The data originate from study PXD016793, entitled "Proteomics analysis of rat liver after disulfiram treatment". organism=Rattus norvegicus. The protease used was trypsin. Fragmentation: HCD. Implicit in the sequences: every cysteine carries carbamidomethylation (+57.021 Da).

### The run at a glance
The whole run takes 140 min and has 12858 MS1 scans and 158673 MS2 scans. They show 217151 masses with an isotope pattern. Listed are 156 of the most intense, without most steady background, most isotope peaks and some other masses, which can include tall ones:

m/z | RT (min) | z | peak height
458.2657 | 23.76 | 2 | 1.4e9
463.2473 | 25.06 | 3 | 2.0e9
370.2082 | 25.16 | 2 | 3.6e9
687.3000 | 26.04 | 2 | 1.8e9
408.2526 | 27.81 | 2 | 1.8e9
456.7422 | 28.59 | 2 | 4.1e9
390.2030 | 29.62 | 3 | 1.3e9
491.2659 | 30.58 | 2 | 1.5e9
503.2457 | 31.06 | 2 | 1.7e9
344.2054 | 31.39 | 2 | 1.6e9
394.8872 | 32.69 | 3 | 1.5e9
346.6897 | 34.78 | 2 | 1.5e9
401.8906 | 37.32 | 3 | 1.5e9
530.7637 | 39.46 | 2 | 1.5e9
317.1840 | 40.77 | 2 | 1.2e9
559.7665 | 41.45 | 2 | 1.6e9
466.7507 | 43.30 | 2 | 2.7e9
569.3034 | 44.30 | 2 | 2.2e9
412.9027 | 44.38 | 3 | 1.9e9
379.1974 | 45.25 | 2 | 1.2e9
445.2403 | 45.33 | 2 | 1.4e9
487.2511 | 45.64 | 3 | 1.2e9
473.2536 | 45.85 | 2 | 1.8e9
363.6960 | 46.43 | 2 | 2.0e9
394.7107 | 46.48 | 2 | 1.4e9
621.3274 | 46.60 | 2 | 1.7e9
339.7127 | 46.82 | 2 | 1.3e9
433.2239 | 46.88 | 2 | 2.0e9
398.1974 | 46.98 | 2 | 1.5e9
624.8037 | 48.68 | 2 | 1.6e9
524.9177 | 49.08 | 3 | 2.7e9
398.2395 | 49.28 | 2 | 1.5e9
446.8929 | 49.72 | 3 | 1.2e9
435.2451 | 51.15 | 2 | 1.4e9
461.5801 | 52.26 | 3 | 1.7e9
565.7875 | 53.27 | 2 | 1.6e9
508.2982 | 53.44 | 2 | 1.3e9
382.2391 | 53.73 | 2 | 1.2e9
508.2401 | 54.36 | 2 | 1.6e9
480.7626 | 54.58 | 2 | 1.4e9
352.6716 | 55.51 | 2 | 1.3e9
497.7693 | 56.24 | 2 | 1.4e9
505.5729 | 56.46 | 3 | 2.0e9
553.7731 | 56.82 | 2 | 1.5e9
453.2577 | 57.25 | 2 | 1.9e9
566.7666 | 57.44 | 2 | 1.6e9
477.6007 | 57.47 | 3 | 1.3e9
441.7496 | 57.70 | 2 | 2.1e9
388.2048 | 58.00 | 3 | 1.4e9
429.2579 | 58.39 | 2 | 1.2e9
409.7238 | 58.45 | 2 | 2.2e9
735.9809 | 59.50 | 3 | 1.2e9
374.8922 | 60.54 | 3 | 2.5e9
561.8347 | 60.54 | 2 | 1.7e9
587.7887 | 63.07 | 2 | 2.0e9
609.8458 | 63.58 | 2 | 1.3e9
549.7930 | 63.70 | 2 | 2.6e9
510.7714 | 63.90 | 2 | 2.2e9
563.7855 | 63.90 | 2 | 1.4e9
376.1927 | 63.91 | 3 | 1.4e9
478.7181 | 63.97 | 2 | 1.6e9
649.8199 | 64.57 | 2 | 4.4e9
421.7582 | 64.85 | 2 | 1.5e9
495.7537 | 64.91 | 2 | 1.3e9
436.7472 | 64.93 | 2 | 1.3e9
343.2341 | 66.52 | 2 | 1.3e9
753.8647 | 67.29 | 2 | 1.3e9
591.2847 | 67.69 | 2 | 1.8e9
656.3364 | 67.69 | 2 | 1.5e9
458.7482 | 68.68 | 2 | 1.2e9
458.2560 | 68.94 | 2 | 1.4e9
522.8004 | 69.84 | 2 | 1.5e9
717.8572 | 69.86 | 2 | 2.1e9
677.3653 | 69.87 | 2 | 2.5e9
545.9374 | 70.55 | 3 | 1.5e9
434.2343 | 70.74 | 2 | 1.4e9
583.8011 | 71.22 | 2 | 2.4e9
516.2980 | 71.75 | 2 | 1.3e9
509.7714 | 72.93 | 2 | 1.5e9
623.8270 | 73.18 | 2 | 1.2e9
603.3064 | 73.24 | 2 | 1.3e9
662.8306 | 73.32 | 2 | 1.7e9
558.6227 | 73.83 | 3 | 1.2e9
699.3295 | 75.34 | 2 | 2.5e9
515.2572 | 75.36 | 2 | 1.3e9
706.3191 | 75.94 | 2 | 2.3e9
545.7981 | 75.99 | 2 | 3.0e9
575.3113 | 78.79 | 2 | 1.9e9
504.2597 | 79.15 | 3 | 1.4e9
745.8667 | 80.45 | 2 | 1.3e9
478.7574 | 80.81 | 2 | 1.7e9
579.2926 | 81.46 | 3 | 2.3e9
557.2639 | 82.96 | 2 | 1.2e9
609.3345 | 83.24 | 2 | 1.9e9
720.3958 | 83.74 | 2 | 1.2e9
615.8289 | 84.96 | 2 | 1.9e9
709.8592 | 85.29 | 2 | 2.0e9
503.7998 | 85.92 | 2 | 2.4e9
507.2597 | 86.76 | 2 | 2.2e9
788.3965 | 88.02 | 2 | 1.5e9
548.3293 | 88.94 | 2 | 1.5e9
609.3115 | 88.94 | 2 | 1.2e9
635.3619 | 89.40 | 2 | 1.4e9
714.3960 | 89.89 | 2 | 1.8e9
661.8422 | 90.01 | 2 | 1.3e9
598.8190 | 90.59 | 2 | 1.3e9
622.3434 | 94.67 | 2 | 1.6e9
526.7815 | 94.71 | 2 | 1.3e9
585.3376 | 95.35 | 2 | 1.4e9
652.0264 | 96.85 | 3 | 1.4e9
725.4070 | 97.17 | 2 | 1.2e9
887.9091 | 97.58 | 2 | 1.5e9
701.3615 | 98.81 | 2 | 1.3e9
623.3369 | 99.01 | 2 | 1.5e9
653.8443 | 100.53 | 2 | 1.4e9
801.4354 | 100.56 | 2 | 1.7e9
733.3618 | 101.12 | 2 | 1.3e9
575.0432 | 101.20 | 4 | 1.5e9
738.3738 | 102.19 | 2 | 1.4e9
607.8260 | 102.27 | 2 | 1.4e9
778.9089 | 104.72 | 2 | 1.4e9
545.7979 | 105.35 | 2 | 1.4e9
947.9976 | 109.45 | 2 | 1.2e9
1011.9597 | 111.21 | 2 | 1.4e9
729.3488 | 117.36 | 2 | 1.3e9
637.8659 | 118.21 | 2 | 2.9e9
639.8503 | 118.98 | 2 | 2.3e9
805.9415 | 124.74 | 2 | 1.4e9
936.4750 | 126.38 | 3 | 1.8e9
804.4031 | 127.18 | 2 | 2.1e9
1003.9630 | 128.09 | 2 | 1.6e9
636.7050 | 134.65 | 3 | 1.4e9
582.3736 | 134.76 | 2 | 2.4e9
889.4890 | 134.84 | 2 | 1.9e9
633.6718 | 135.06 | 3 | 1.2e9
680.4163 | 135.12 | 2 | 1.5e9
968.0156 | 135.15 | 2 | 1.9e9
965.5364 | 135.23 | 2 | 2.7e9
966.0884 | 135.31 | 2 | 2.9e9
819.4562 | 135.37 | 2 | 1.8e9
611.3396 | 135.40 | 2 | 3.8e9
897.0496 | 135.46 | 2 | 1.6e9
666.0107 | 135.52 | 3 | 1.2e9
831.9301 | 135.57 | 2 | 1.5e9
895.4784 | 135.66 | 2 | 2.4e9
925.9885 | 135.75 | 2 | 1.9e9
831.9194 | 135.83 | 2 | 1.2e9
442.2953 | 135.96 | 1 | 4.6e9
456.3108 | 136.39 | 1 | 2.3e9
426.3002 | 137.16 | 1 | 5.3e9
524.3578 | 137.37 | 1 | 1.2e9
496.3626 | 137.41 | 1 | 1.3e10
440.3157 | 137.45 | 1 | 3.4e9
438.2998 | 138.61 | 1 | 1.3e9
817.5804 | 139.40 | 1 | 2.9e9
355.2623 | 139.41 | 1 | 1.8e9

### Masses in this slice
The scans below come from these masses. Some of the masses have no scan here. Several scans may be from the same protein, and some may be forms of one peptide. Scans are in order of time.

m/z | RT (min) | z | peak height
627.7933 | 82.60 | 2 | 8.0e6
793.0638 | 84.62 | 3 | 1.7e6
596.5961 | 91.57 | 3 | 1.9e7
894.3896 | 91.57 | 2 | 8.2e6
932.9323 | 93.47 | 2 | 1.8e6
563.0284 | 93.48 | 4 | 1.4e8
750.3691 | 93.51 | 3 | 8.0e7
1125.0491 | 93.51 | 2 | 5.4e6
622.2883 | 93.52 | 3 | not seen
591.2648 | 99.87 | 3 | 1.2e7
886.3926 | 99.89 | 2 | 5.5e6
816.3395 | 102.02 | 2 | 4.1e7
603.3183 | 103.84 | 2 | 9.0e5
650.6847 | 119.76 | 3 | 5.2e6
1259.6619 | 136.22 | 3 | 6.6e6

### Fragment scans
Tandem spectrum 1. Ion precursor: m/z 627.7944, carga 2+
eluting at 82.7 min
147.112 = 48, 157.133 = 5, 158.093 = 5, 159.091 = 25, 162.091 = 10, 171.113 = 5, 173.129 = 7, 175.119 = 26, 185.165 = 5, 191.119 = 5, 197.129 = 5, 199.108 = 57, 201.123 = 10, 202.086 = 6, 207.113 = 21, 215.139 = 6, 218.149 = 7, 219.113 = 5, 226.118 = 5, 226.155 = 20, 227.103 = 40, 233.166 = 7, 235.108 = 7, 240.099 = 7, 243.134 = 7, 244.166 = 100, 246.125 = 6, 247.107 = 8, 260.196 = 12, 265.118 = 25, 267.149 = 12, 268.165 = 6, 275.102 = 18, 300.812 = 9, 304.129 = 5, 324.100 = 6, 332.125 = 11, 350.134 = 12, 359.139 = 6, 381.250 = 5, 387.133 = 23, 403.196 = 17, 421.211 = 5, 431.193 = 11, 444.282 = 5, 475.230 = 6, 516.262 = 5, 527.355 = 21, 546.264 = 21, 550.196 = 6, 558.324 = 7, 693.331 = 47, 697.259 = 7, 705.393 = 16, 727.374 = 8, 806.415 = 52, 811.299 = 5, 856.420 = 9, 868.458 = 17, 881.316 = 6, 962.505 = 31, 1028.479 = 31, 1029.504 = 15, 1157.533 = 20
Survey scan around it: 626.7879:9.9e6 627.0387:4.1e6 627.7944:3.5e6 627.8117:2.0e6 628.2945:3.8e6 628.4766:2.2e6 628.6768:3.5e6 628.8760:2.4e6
Marked peaks:
147.112 → y1
173.129 → int(SL-CO)
199.108 → a2
201.123 → int(SL)
226.155 → y2-H2O
227.103 → b2
244.166 → y2
324.100 → int(CY)
359.139 → a3
387.133 → b3
444.282 → y4
550.196 → b4
558.324 → y5
697.259 → b5
705.393 → y6
868.458 → y7
881.316 → b7-NH3
1028.479 → y8
1157.533 → y9
Candidate: PECYFNSLPK
Confidence: very strong
From: Kynurenine--oxoglutarate transaminase 3 (Kyat3, Q58FK9)

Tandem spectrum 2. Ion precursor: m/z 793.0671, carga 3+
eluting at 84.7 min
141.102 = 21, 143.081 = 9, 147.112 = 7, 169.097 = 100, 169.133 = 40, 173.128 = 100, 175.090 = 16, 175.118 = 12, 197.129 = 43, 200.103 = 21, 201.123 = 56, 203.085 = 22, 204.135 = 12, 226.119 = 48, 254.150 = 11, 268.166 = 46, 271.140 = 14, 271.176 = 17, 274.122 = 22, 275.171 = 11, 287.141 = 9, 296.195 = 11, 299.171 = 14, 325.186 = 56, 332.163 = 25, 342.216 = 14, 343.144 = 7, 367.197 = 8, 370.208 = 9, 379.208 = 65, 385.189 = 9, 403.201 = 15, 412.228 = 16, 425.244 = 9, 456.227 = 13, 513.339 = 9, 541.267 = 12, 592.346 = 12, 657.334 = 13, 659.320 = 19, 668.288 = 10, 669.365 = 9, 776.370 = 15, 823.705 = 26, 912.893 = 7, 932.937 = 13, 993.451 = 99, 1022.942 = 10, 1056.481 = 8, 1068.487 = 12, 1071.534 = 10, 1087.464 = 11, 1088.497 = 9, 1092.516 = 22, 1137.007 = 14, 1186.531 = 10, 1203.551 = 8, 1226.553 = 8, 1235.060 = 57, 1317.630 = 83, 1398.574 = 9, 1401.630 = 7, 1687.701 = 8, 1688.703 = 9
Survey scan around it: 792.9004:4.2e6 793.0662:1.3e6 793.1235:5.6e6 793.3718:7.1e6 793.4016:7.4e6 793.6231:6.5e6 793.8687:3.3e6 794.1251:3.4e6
Marked peaks:
147.112 → y1
513.339 → b5
657.334 → y5
932.937 → y16 2+
1068.487 → y19 2+
1186.531 → y10-NH3
1203.551 → y10
Candidate: KLSAIPVSAFCDSESKPHFEK
Confidence: strong
From: Kynurenine--oxoglutarate transaminase 3 (Kyat3, Q58FK9)
Likely also present: SIMAAAGVPVVEGYHGNDQSDECLKEHAGK [z=4] - b2 201.123, y2 204.135, y3 275.171, b3 332.163, b4 403.201, y4 412.228, y5 541.267, y6 669.365, y12 1401.630

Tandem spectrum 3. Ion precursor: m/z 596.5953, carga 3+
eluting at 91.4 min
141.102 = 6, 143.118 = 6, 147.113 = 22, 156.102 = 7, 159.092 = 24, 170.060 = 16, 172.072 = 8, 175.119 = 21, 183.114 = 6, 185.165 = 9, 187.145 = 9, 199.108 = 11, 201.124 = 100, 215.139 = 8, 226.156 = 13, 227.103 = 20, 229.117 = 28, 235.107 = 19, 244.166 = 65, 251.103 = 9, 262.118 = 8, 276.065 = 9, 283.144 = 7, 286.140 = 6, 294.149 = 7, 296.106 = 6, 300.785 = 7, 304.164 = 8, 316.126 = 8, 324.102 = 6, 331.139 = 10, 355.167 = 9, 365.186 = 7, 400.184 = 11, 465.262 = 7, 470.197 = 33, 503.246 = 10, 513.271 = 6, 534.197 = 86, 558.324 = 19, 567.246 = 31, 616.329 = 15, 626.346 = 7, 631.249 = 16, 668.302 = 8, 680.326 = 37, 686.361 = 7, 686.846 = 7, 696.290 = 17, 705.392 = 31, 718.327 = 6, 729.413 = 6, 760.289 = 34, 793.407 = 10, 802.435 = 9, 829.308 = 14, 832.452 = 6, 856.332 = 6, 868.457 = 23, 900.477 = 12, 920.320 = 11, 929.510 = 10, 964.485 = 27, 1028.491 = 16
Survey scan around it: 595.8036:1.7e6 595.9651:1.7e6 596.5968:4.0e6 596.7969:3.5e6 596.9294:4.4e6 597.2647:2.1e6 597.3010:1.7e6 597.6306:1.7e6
Against scan 1, this peptide measures about 533.19 Da heavier. The peaks in common include that scan's y1, y2, y5, y6, y7 and y8. Shifted by that mass: scan 1's b2 to 760.289 (b6 here), b3 to 920.320 (b7 here).
Marked peaks:
147.113 → y1
226.156 → y2-H2O
244.166 → y2
316.126 → b5 2+
470.197 → b4-CH4SO
534.197 → b4
558.324 → y5
631.249 → b5
696.290 → b6-CH4SO
705.392 → y6
760.289 → b6
868.457 → y7
920.320 → b7
1028.491 → y8
Candidate: RM[+15.9949]DDPECYFNSLPK
Confidence: very strong
From: Kynurenine--oxoglutarate transaminase 3 (Kyat3, Q58FK9)
Likely also present: DIGNIISDAM[+15.9949]K [z=2] - b2 229.117, b3 286.140, y2 294.149, y3 365.186, b4 400.184, y5 567.246, b6 626.346, y6 680.326, y7 793.407

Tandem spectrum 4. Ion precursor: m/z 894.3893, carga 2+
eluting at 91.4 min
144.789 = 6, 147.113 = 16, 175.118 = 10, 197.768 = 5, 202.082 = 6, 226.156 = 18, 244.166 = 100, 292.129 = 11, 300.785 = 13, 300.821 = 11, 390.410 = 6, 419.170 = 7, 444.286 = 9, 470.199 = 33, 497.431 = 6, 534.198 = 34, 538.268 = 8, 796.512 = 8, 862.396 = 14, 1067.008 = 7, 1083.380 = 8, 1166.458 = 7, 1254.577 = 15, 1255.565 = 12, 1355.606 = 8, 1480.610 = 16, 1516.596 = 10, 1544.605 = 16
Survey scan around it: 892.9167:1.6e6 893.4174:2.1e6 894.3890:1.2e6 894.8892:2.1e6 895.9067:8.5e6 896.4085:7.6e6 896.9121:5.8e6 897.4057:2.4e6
The same neutral mass as scan 3, in a different charge state and at about the same time. Recurring here: that scan's b4, y1 and y2.
Marked peaks:
147.113 → y1
202.082 → int(NS)
226.156 → y2-H2O
244.166 → y2
419.170 → b3
444.286 → y4
470.199 → b4-CH4SO
534.198 → b4
1083.380 → b8
1166.458 → b9-CH4SO
1254.577 → y10
1480.610 → b12-CH4SO
1544.605 → b12
Candidate: RM[+15.9949]DDPECYFNSLPK
Confidence: strong
From: Kynurenine--oxoglutarate transaminase 3 (Kyat3, Q58FK9)

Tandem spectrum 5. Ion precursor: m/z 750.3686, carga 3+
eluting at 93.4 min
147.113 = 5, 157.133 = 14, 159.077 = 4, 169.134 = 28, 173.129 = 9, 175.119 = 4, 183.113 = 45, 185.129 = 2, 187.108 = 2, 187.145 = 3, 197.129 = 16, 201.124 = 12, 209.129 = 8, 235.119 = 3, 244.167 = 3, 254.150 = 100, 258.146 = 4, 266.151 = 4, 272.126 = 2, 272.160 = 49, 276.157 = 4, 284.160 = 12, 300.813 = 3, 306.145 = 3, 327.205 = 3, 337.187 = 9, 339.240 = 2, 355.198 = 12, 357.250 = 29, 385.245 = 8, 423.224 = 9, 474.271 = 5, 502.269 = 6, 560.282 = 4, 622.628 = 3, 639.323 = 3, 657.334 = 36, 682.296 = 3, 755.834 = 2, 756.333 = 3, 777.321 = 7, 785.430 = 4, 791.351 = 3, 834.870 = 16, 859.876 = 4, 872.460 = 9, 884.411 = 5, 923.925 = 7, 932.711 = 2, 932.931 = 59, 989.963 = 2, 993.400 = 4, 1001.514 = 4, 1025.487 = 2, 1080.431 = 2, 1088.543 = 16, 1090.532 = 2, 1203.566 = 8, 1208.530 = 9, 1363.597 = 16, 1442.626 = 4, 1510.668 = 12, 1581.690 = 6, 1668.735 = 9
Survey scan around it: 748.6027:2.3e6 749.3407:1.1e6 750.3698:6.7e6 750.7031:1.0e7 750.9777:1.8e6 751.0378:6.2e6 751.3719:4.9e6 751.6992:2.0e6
Relative to scan 2, this peptide measures about 128.10 Da lighter. Shared peaks include scan 2's y1, y5, y10 and y16 2+. Shifted by that mass: that scan's b5 to 385.245 (b4 here).
Marked peaks:
147.113 → y1
157.133 → int(AI-CO)
159.077 → int(SA)
169.134 → int(PV-CO)
173.129 → a2
183.113 → b2-H2O
185.129 → int(AI)
187.108 → int(VS)
197.129 → int(PV)
201.124 → b2
235.119 → int(PH)
244.167 → a3
254.150 → b3-H2O
258.146 → y2-H2O
266.151 → int(PVS-H2O)
272.160 → b3
276.157 → y2
284.160 → int(PVS)
306.145 → int(SAF)
355.198 → int(PVSA)
357.250 → a4
385.245 → b4
423.224 → y3
502.269 → int(PVSAF)
560.282 → y4
639.323 → y5-H2O
657.334 → y5
682.296 → y11 2+
755.834 → y12 2+
756.333 → y12 2+ isotope
785.430 → y6
791.351 → y13 2+
834.870 → y14 2+
872.460 → y7
884.411 → y15 2+
923.925 → y16-H2O 2+
932.931 → y16 2+
1001.514 → y8
1088.543 → y9
1203.566 → y10
1363.597 → y11
1510.668 → y12
1581.690 → y13
1668.735 → y14
Candidate: LSAIPVSAFCDSESKPHFEK
Confidence: very strong
From: Kynurenine--oxoglutarate transaminase 3 (Kyat3, Q58FK9)

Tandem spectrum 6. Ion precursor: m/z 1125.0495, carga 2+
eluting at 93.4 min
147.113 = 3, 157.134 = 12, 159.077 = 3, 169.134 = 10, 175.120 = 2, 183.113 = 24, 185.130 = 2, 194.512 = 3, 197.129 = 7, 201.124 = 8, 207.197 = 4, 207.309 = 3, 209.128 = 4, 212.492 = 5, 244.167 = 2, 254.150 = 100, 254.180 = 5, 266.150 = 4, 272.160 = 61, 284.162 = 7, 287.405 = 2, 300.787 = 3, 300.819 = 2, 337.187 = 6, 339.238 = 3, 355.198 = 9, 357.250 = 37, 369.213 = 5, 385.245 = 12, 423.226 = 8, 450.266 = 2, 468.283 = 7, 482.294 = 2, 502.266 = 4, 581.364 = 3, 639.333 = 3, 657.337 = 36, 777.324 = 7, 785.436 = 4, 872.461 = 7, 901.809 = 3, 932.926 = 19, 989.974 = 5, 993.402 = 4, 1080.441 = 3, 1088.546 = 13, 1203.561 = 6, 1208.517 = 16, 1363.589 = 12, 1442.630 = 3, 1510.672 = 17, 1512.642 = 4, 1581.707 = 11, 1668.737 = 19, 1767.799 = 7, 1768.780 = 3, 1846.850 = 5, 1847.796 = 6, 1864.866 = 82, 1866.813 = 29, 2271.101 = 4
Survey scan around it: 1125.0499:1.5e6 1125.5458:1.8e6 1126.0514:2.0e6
Same neutral mass as scan 5, in a different charge state and at about the same time. Shared peaks include scan 5's y7, y9, y10, y11, y12, y13, y14 and y16 2+.
Marked peaks:
147.113 → y1
157.134 → int(AI-CO)
159.077 → int(SA)
169.134 → int(PV-CO)
183.113 → b2-H2O
185.130 → int(AI)
197.129 → int(PV)
201.124 → b2
244.167 → a3
254.150 → b3-H2O
266.150 → int(PVS-H2O)
272.160 → b3
284.162 → int(PVS)
355.198 → int(PVSA)
357.250 → a4
369.213 → int(SAIP)
385.245 → b4
423.226 → y3
482.294 → b5
502.266 → int(PVSAF)
581.364 → b6
639.333 → y5-H2O
657.337 → y5
785.436 → y6
872.461 → y7
932.926 → y16 2+
1088.546 → y9
1203.561 → y10
1363.589 → y11
1510.672 → y12
1581.707 → y13
1668.737 → y14
1767.799 → y15
1846.850 → y16-H2O
1847.796 → y16-NH3
1864.866 → y16
Candidate: LSAIPVSAFCDSESKPHFEK
Confidence: very strong
From: Kynurenine--oxoglutarate transaminase 3 (Kyat3, Q58FK9)

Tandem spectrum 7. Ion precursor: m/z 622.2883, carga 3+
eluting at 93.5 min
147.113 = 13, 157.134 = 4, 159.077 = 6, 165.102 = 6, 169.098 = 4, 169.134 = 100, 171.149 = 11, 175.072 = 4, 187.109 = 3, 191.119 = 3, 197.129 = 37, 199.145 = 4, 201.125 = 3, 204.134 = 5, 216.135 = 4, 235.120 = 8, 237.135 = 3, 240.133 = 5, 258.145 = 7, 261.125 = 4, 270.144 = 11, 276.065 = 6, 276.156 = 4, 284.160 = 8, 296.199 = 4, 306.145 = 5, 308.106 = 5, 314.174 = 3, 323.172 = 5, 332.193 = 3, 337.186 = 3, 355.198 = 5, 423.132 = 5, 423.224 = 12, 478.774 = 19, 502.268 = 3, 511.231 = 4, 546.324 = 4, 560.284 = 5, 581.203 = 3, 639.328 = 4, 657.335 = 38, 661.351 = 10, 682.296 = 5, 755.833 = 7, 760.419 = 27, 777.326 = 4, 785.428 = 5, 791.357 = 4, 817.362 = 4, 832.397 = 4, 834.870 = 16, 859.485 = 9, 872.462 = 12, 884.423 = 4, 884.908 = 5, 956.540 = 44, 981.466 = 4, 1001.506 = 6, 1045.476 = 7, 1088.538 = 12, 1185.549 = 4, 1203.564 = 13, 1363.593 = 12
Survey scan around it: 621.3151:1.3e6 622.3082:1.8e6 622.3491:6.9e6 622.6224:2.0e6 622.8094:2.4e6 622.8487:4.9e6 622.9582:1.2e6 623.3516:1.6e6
Relative to scan 5, the neutral mass is about 384.24 Da lighter. Recurring here: that scan's y8, y9, y10, y11, y11 2+, y12 2+, y13 2+ and y14 2+.
Marked peaks:
147.113 → y1
159.077 → int(SA)
169.098 → int(VS-H2O)
169.134 → a2
187.109 → int(VS)
197.129 → b2
216.135 → int(SK)
235.120 → int(PH)
258.145 → y2-H2O
276.065 → int(CD)
276.156 → y2
284.160 → b3
306.145 → int(SAF)
308.106 → int(FC)
337.186 → b4-H2O
355.198 → b4
423.132 → int(FCD)
423.224 → y3
502.268 → b5
511.231 → int(PHFE)
560.284 → y4
639.328 → y5-H2O
657.335 → y5
682.296 → y11 2+
755.833 → y12 2+
777.326 → b7
785.428 → y6
791.357 → y13 2+
834.870 → y14 2+
872.462 → y7
1001.506 → y8
1088.538 → y9
1185.549 → y10-H2O
1203.564 → y10
1363.593 → y11
Candidate: PVSAFCDSESKPHFEK
Confidence: very strong
From: Kynurenine--oxoglutarate transaminase 3 (Kyat3, Q58FK9)

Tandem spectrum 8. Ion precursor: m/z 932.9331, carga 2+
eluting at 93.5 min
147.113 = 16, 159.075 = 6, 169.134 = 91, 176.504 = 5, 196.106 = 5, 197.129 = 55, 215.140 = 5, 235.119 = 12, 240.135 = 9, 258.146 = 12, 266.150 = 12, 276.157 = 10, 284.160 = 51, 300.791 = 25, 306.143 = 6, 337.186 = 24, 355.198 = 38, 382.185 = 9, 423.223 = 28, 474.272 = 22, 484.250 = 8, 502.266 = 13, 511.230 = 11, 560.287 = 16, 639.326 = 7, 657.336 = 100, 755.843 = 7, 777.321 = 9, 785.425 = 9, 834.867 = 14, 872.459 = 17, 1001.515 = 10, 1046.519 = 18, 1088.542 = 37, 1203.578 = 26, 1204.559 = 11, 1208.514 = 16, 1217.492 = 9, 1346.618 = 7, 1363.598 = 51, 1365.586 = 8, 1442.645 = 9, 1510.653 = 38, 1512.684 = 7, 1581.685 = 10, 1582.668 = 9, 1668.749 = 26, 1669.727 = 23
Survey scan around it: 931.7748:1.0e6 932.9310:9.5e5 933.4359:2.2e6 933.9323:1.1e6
Same neutral mass as scan 7, at another charge and at about the same time. Shared peaks include scan 7's y6, y7, y8, y9, y10, y11, y12 2+ and y14 2+.
Marked peaks:
147.113 → y1
159.075 → int(SA)
169.134 → a2
197.129 → b2
235.119 → int(PH)
258.146 → y2-H2O
266.150 → b3-H2O
276.157 → y2
284.160 → b3
306.143 → int(SAF)
337.186 → b4-H2O
355.198 → b4
382.185 → int(PHF)
423.223 → y3
474.272 → a5
484.250 → b5-H2O
502.266 → b5
511.230 → int(PHFE)
560.287 → y4
639.326 → y5-H2O
657.336 → y5
755.843 → y12 2+
777.321 → b7
785.425 → y6
834.867 → y14 2+
872.459 → y7
1001.515 → y8
1088.542 → y9
1203.578 → y10
1208.514 → b11
1363.598 → y11
1442.645 → b13
1510.653 → y12
1581.685 → y13
1668.749 → y14
Candidate: PVSAFCDSESKPHFEK
Confidence: very strong
From: Kynurenine--oxoglutarate transaminase 3 (Kyat3, Q58FK9)

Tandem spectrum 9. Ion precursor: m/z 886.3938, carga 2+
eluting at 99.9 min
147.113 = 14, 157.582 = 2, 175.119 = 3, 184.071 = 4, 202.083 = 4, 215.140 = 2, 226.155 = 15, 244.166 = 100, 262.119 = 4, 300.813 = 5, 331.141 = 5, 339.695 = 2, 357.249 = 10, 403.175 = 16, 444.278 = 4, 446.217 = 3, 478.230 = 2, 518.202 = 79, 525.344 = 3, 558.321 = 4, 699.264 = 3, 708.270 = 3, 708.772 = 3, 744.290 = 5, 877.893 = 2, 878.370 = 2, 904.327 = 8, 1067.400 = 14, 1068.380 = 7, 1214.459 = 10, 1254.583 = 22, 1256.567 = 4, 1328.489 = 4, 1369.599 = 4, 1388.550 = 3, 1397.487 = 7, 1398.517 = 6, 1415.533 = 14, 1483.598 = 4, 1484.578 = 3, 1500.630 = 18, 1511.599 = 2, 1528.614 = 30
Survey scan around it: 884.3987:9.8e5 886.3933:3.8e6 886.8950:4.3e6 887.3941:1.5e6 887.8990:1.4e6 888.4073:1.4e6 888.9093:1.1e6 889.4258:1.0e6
Relative to scan 4, this peptide measures about 15.99 Da lighter. Shared peaks include scan 4's y1, y2, y4 and y10. Shifted by that mass: scan 4's b3 to 403.175, b4 to 518.202, b8 to 1067.400, b12 to 1528.614.
Marked peaks:
147.113 → y1
184.071 → int(NS-H2O)
202.083 → int(NS)
226.155 → y2-H2O
244.166 → y2
262.119 → int(FN)
357.249 → y3
403.175 → b3
444.278 → y4
518.202 → b4
558.321 → y5
699.264 → b11-H2O 2+
708.270 → b11 2+
708.772 → b11 2+ isotope
744.290 → b6
904.327 → b7
1067.400 → b8
1214.459 → b9
1254.583 → y10
1328.489 → b10
1369.599 → y11
1398.517 → b11-NH3
1415.533 → b11
1500.630 → a12
1511.599 → b12-NH3
1528.614 → b12
Candidate: RMDDPECYFNSLPK
Confidence: very strong
From: Kynurenine--oxoglutarate transaminase 3 (Kyat3, Q58FK9)

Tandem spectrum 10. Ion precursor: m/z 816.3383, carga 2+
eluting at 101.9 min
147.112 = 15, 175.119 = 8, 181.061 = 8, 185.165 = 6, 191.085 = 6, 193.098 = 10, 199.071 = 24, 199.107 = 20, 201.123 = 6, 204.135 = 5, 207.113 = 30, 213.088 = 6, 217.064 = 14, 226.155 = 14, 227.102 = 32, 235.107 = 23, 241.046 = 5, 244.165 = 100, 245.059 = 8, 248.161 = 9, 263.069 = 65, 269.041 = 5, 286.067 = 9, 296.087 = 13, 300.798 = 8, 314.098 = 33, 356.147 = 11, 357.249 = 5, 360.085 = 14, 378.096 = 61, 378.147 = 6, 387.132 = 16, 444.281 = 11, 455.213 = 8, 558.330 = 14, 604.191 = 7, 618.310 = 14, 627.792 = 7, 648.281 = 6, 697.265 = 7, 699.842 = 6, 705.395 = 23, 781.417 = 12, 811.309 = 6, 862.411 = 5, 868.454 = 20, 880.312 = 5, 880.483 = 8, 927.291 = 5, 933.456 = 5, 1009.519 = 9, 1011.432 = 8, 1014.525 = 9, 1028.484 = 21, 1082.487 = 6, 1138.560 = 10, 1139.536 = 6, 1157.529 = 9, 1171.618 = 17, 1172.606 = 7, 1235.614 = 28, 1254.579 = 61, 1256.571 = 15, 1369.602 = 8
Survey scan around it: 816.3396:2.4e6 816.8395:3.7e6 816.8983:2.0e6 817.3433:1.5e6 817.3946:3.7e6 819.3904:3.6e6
Compared with scan 4, the neutral mass is about 156.10 Da lighter. Shared peaks include scan 4's y1, y2, y4 and y10. Shifted by that mass: scan 4's b3 to 263.069 (b2 here), b4 to 378.096 (b3 here), b8 to 927.291 (b7 here).
Marked peaks:
147.112 → y1
199.071 → b2-CH4SO
199.107 → int(PE-CO)
201.123 → int(SL)
213.088 → int(DP)
226.155 → y2-H2O
227.102 → int(PE)
244.165 → y2
245.059 → b2-H2O
263.069 → b2
314.098 → b3-CH4SO
357.249 → y3
360.085 → b3-H2O
378.096 → b3
387.132 → int(PEC)
444.281 → y4
604.191 → b5
627.792 → y10 2+
697.265 → int(PECYF)
705.395 → y6
811.309 → int(PECYFN)
868.454 → y7
927.291 → b7
1028.484 → y8
1157.529 → y9
1254.579 → y10
1369.602 → y11
Candidate: M[+15.9949]DDPECYFNSLPK
Confidence: very strong
From: Kynurenine--oxoglutarate transaminase 3 (Kyat3, Q58FK9)
Likely also present: SFYPEEVSSM[+15.9949]VLTK [z=2] - b2 235.107, y2 248.161, y8 880.483, y9 1009.519, y10 1138.560, y11 1235.614

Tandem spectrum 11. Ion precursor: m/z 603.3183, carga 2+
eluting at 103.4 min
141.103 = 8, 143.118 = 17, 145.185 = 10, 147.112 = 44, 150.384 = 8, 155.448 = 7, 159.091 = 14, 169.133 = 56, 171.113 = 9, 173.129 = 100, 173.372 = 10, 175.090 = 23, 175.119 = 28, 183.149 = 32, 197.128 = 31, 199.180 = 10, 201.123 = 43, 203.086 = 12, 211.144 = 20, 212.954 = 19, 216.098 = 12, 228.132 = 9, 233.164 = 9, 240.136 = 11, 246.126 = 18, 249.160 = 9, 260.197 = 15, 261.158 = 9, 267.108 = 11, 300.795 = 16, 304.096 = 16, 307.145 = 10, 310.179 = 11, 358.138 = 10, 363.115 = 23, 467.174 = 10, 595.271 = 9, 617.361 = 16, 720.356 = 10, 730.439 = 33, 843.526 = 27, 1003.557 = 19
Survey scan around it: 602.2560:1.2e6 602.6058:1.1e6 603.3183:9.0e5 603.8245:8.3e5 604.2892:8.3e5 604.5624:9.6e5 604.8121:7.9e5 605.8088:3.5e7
Marked peaks:
147.112 → y1
175.090 → a2
203.086 → b2
260.197 → y2
363.115 → b3
617.361 → y6
730.439 → y7
843.526 → y8
1003.557 → y9
Candidate: MACLLNSVGLK
Confidence: strong
From: Kynurenine--oxoglutarate transaminase 3 (Kyat3, Q58FK9)

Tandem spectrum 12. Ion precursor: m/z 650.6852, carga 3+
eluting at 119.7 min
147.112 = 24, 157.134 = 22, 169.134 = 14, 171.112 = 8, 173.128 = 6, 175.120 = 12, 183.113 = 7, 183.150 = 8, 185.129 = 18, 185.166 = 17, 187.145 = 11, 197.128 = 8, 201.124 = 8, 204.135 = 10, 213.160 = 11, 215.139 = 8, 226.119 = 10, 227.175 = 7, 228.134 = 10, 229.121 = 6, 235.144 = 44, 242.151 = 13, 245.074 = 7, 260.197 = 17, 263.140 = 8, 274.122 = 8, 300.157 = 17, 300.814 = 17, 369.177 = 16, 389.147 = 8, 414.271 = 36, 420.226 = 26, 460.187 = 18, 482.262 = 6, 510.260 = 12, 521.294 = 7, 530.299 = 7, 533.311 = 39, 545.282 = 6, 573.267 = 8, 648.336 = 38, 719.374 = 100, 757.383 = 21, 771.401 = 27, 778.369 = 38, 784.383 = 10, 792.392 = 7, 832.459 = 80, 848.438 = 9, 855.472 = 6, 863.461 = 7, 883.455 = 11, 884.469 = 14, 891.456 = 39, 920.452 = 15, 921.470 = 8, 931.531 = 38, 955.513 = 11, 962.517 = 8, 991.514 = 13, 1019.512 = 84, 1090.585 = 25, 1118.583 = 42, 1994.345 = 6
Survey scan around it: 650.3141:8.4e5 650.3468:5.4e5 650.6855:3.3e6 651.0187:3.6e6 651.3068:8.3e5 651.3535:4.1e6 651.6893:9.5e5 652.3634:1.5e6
Marked peaks:
147.112 → y1
157.134 → int(IA-CO)
185.129 → int(IA)
185.166 → int(VI-CO)
213.160 → int(VI)
228.134 → int(QV)
235.144 → a2
242.151 → int(LQ)
260.197 → y2
263.140 → b2
274.122 → int(LC)
300.157 → int(IAD)
389.147 → int(DLC)
420.226 → y3
460.187 → int(ADLC)
510.260 → b8 2+
521.294 → y9-H2O 2+
530.299 → y9 2+
533.311 → y4
648.336 → y5
719.374 → y6
778.369 → b6
832.459 → y7
863.461 → a7
891.456 → b7
931.531 → y8
991.514 → a8
1019.512 → b8
1090.585 → a9
1118.583 → b9
Candidate: VYTREELQVIADLCIK
Confidence: very strong
From: Kynurenine--oxoglutarate transaminase 3 (Kyat3, Q58FK9)

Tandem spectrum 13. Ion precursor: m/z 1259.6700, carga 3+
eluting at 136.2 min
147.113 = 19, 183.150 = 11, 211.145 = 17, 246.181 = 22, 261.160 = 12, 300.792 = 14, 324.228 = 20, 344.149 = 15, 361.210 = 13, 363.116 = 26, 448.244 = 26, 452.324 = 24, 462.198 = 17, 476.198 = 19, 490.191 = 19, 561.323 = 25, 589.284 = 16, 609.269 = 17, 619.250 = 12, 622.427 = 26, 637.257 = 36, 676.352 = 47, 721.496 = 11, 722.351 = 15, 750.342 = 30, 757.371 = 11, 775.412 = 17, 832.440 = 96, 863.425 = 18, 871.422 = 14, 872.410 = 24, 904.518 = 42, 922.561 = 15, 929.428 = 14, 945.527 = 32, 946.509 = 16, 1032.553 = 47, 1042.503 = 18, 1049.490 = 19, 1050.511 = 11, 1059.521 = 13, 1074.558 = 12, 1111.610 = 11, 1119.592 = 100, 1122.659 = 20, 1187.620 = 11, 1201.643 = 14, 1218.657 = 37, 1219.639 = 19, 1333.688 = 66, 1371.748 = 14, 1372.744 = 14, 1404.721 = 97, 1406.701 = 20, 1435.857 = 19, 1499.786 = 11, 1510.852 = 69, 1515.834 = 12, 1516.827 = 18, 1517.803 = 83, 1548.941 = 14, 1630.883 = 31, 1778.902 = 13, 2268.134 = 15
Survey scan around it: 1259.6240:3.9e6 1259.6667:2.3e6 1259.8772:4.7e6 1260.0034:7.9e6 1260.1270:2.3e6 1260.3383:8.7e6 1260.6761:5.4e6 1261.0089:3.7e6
Marked peaks:
147.113 → y1
183.150 → int(PI-CO)
211.145 → int(PI)
246.181 → y2
261.160 → int(FI)
324.228 → int(PII)
361.210 → y3
363.116 → b3
448.244 → y4
452.324 → int(LKPI)
476.198 → b4
490.191 → int(PDGGY)
561.323 → y5
589.284 → b5
637.257 → int(PDGGYF)
676.352 → y6
775.412 → y7
832.440 → y8
871.422 → b8-H2O
872.410 → b8-NH3
929.428 → b9-NH3
945.527 → y9
1032.553 → y10
1042.503 → b10-NH3
1059.521 → b10
1119.592 → y11
1187.620 → b11
1201.643 → y12-NH3
1218.657 → y12
1333.688 → y13
1404.721 → y14
1499.786 → y15-H2O
1510.852 → b14
1517.803 → y15
1630.883 → y16
Candidate: MACLLNSVGLKPIIPDGGYFIIADVSSLGVDLSDVK
Confidence: very strong
From: Kynurenine--oxoglutarate transaminase 3 (Kyat3, Q58FK9)

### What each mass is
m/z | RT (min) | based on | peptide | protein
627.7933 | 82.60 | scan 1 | PECYFNSLPK | Kyat3
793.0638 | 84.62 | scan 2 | KLSAIPVSAFCDSESKPHFEK | Kyat3
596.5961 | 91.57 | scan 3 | RM[+15.9949]DDPECYFNSLPK | Kyat3
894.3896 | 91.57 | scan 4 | RM[+15.9949]DDPECYFNSLPK | Kyat3
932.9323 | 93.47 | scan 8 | PVSAFCDSESKPHFEK | Kyat3
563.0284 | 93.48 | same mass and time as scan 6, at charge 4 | LSAIPVSAFCDSESKPHFEK | Kyat3
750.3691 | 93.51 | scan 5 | LSAIPVSAFCDSESKPHFEK | Kyat3
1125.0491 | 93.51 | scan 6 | LSAIPVSAFCDSESKPHFEK | Kyat3
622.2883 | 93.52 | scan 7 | PVSAFCDSESKPHFEK | Kyat3
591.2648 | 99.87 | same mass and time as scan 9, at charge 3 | RMDDPECYFNSLPK | Kyat3
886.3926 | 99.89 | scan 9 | RMDDPECYFNSLPK | Kyat3
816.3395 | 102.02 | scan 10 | M[+15.9949]DDPECYFNSLPK | Kyat3
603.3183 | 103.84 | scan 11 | MACLLNSVGLK | Kyat3
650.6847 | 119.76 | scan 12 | VYTREELQVIADLCIK | Kyat3
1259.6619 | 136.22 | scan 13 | MACLLNSVGLKPIIPDGGYFIIADVSSLGVDLSDVK | Kyat3

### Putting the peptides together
- Scans 1, 2, 3, 4, 5, 6, 7, 8, 9, 10, 11, 12 and 13: 9 peptides of Kynurenine--oxoglutarate transaminase 3 (Kyat3, Q58FK9). These scans cover residues 223-238, 331-344, 353-388 and 406-426 of its 454 residues.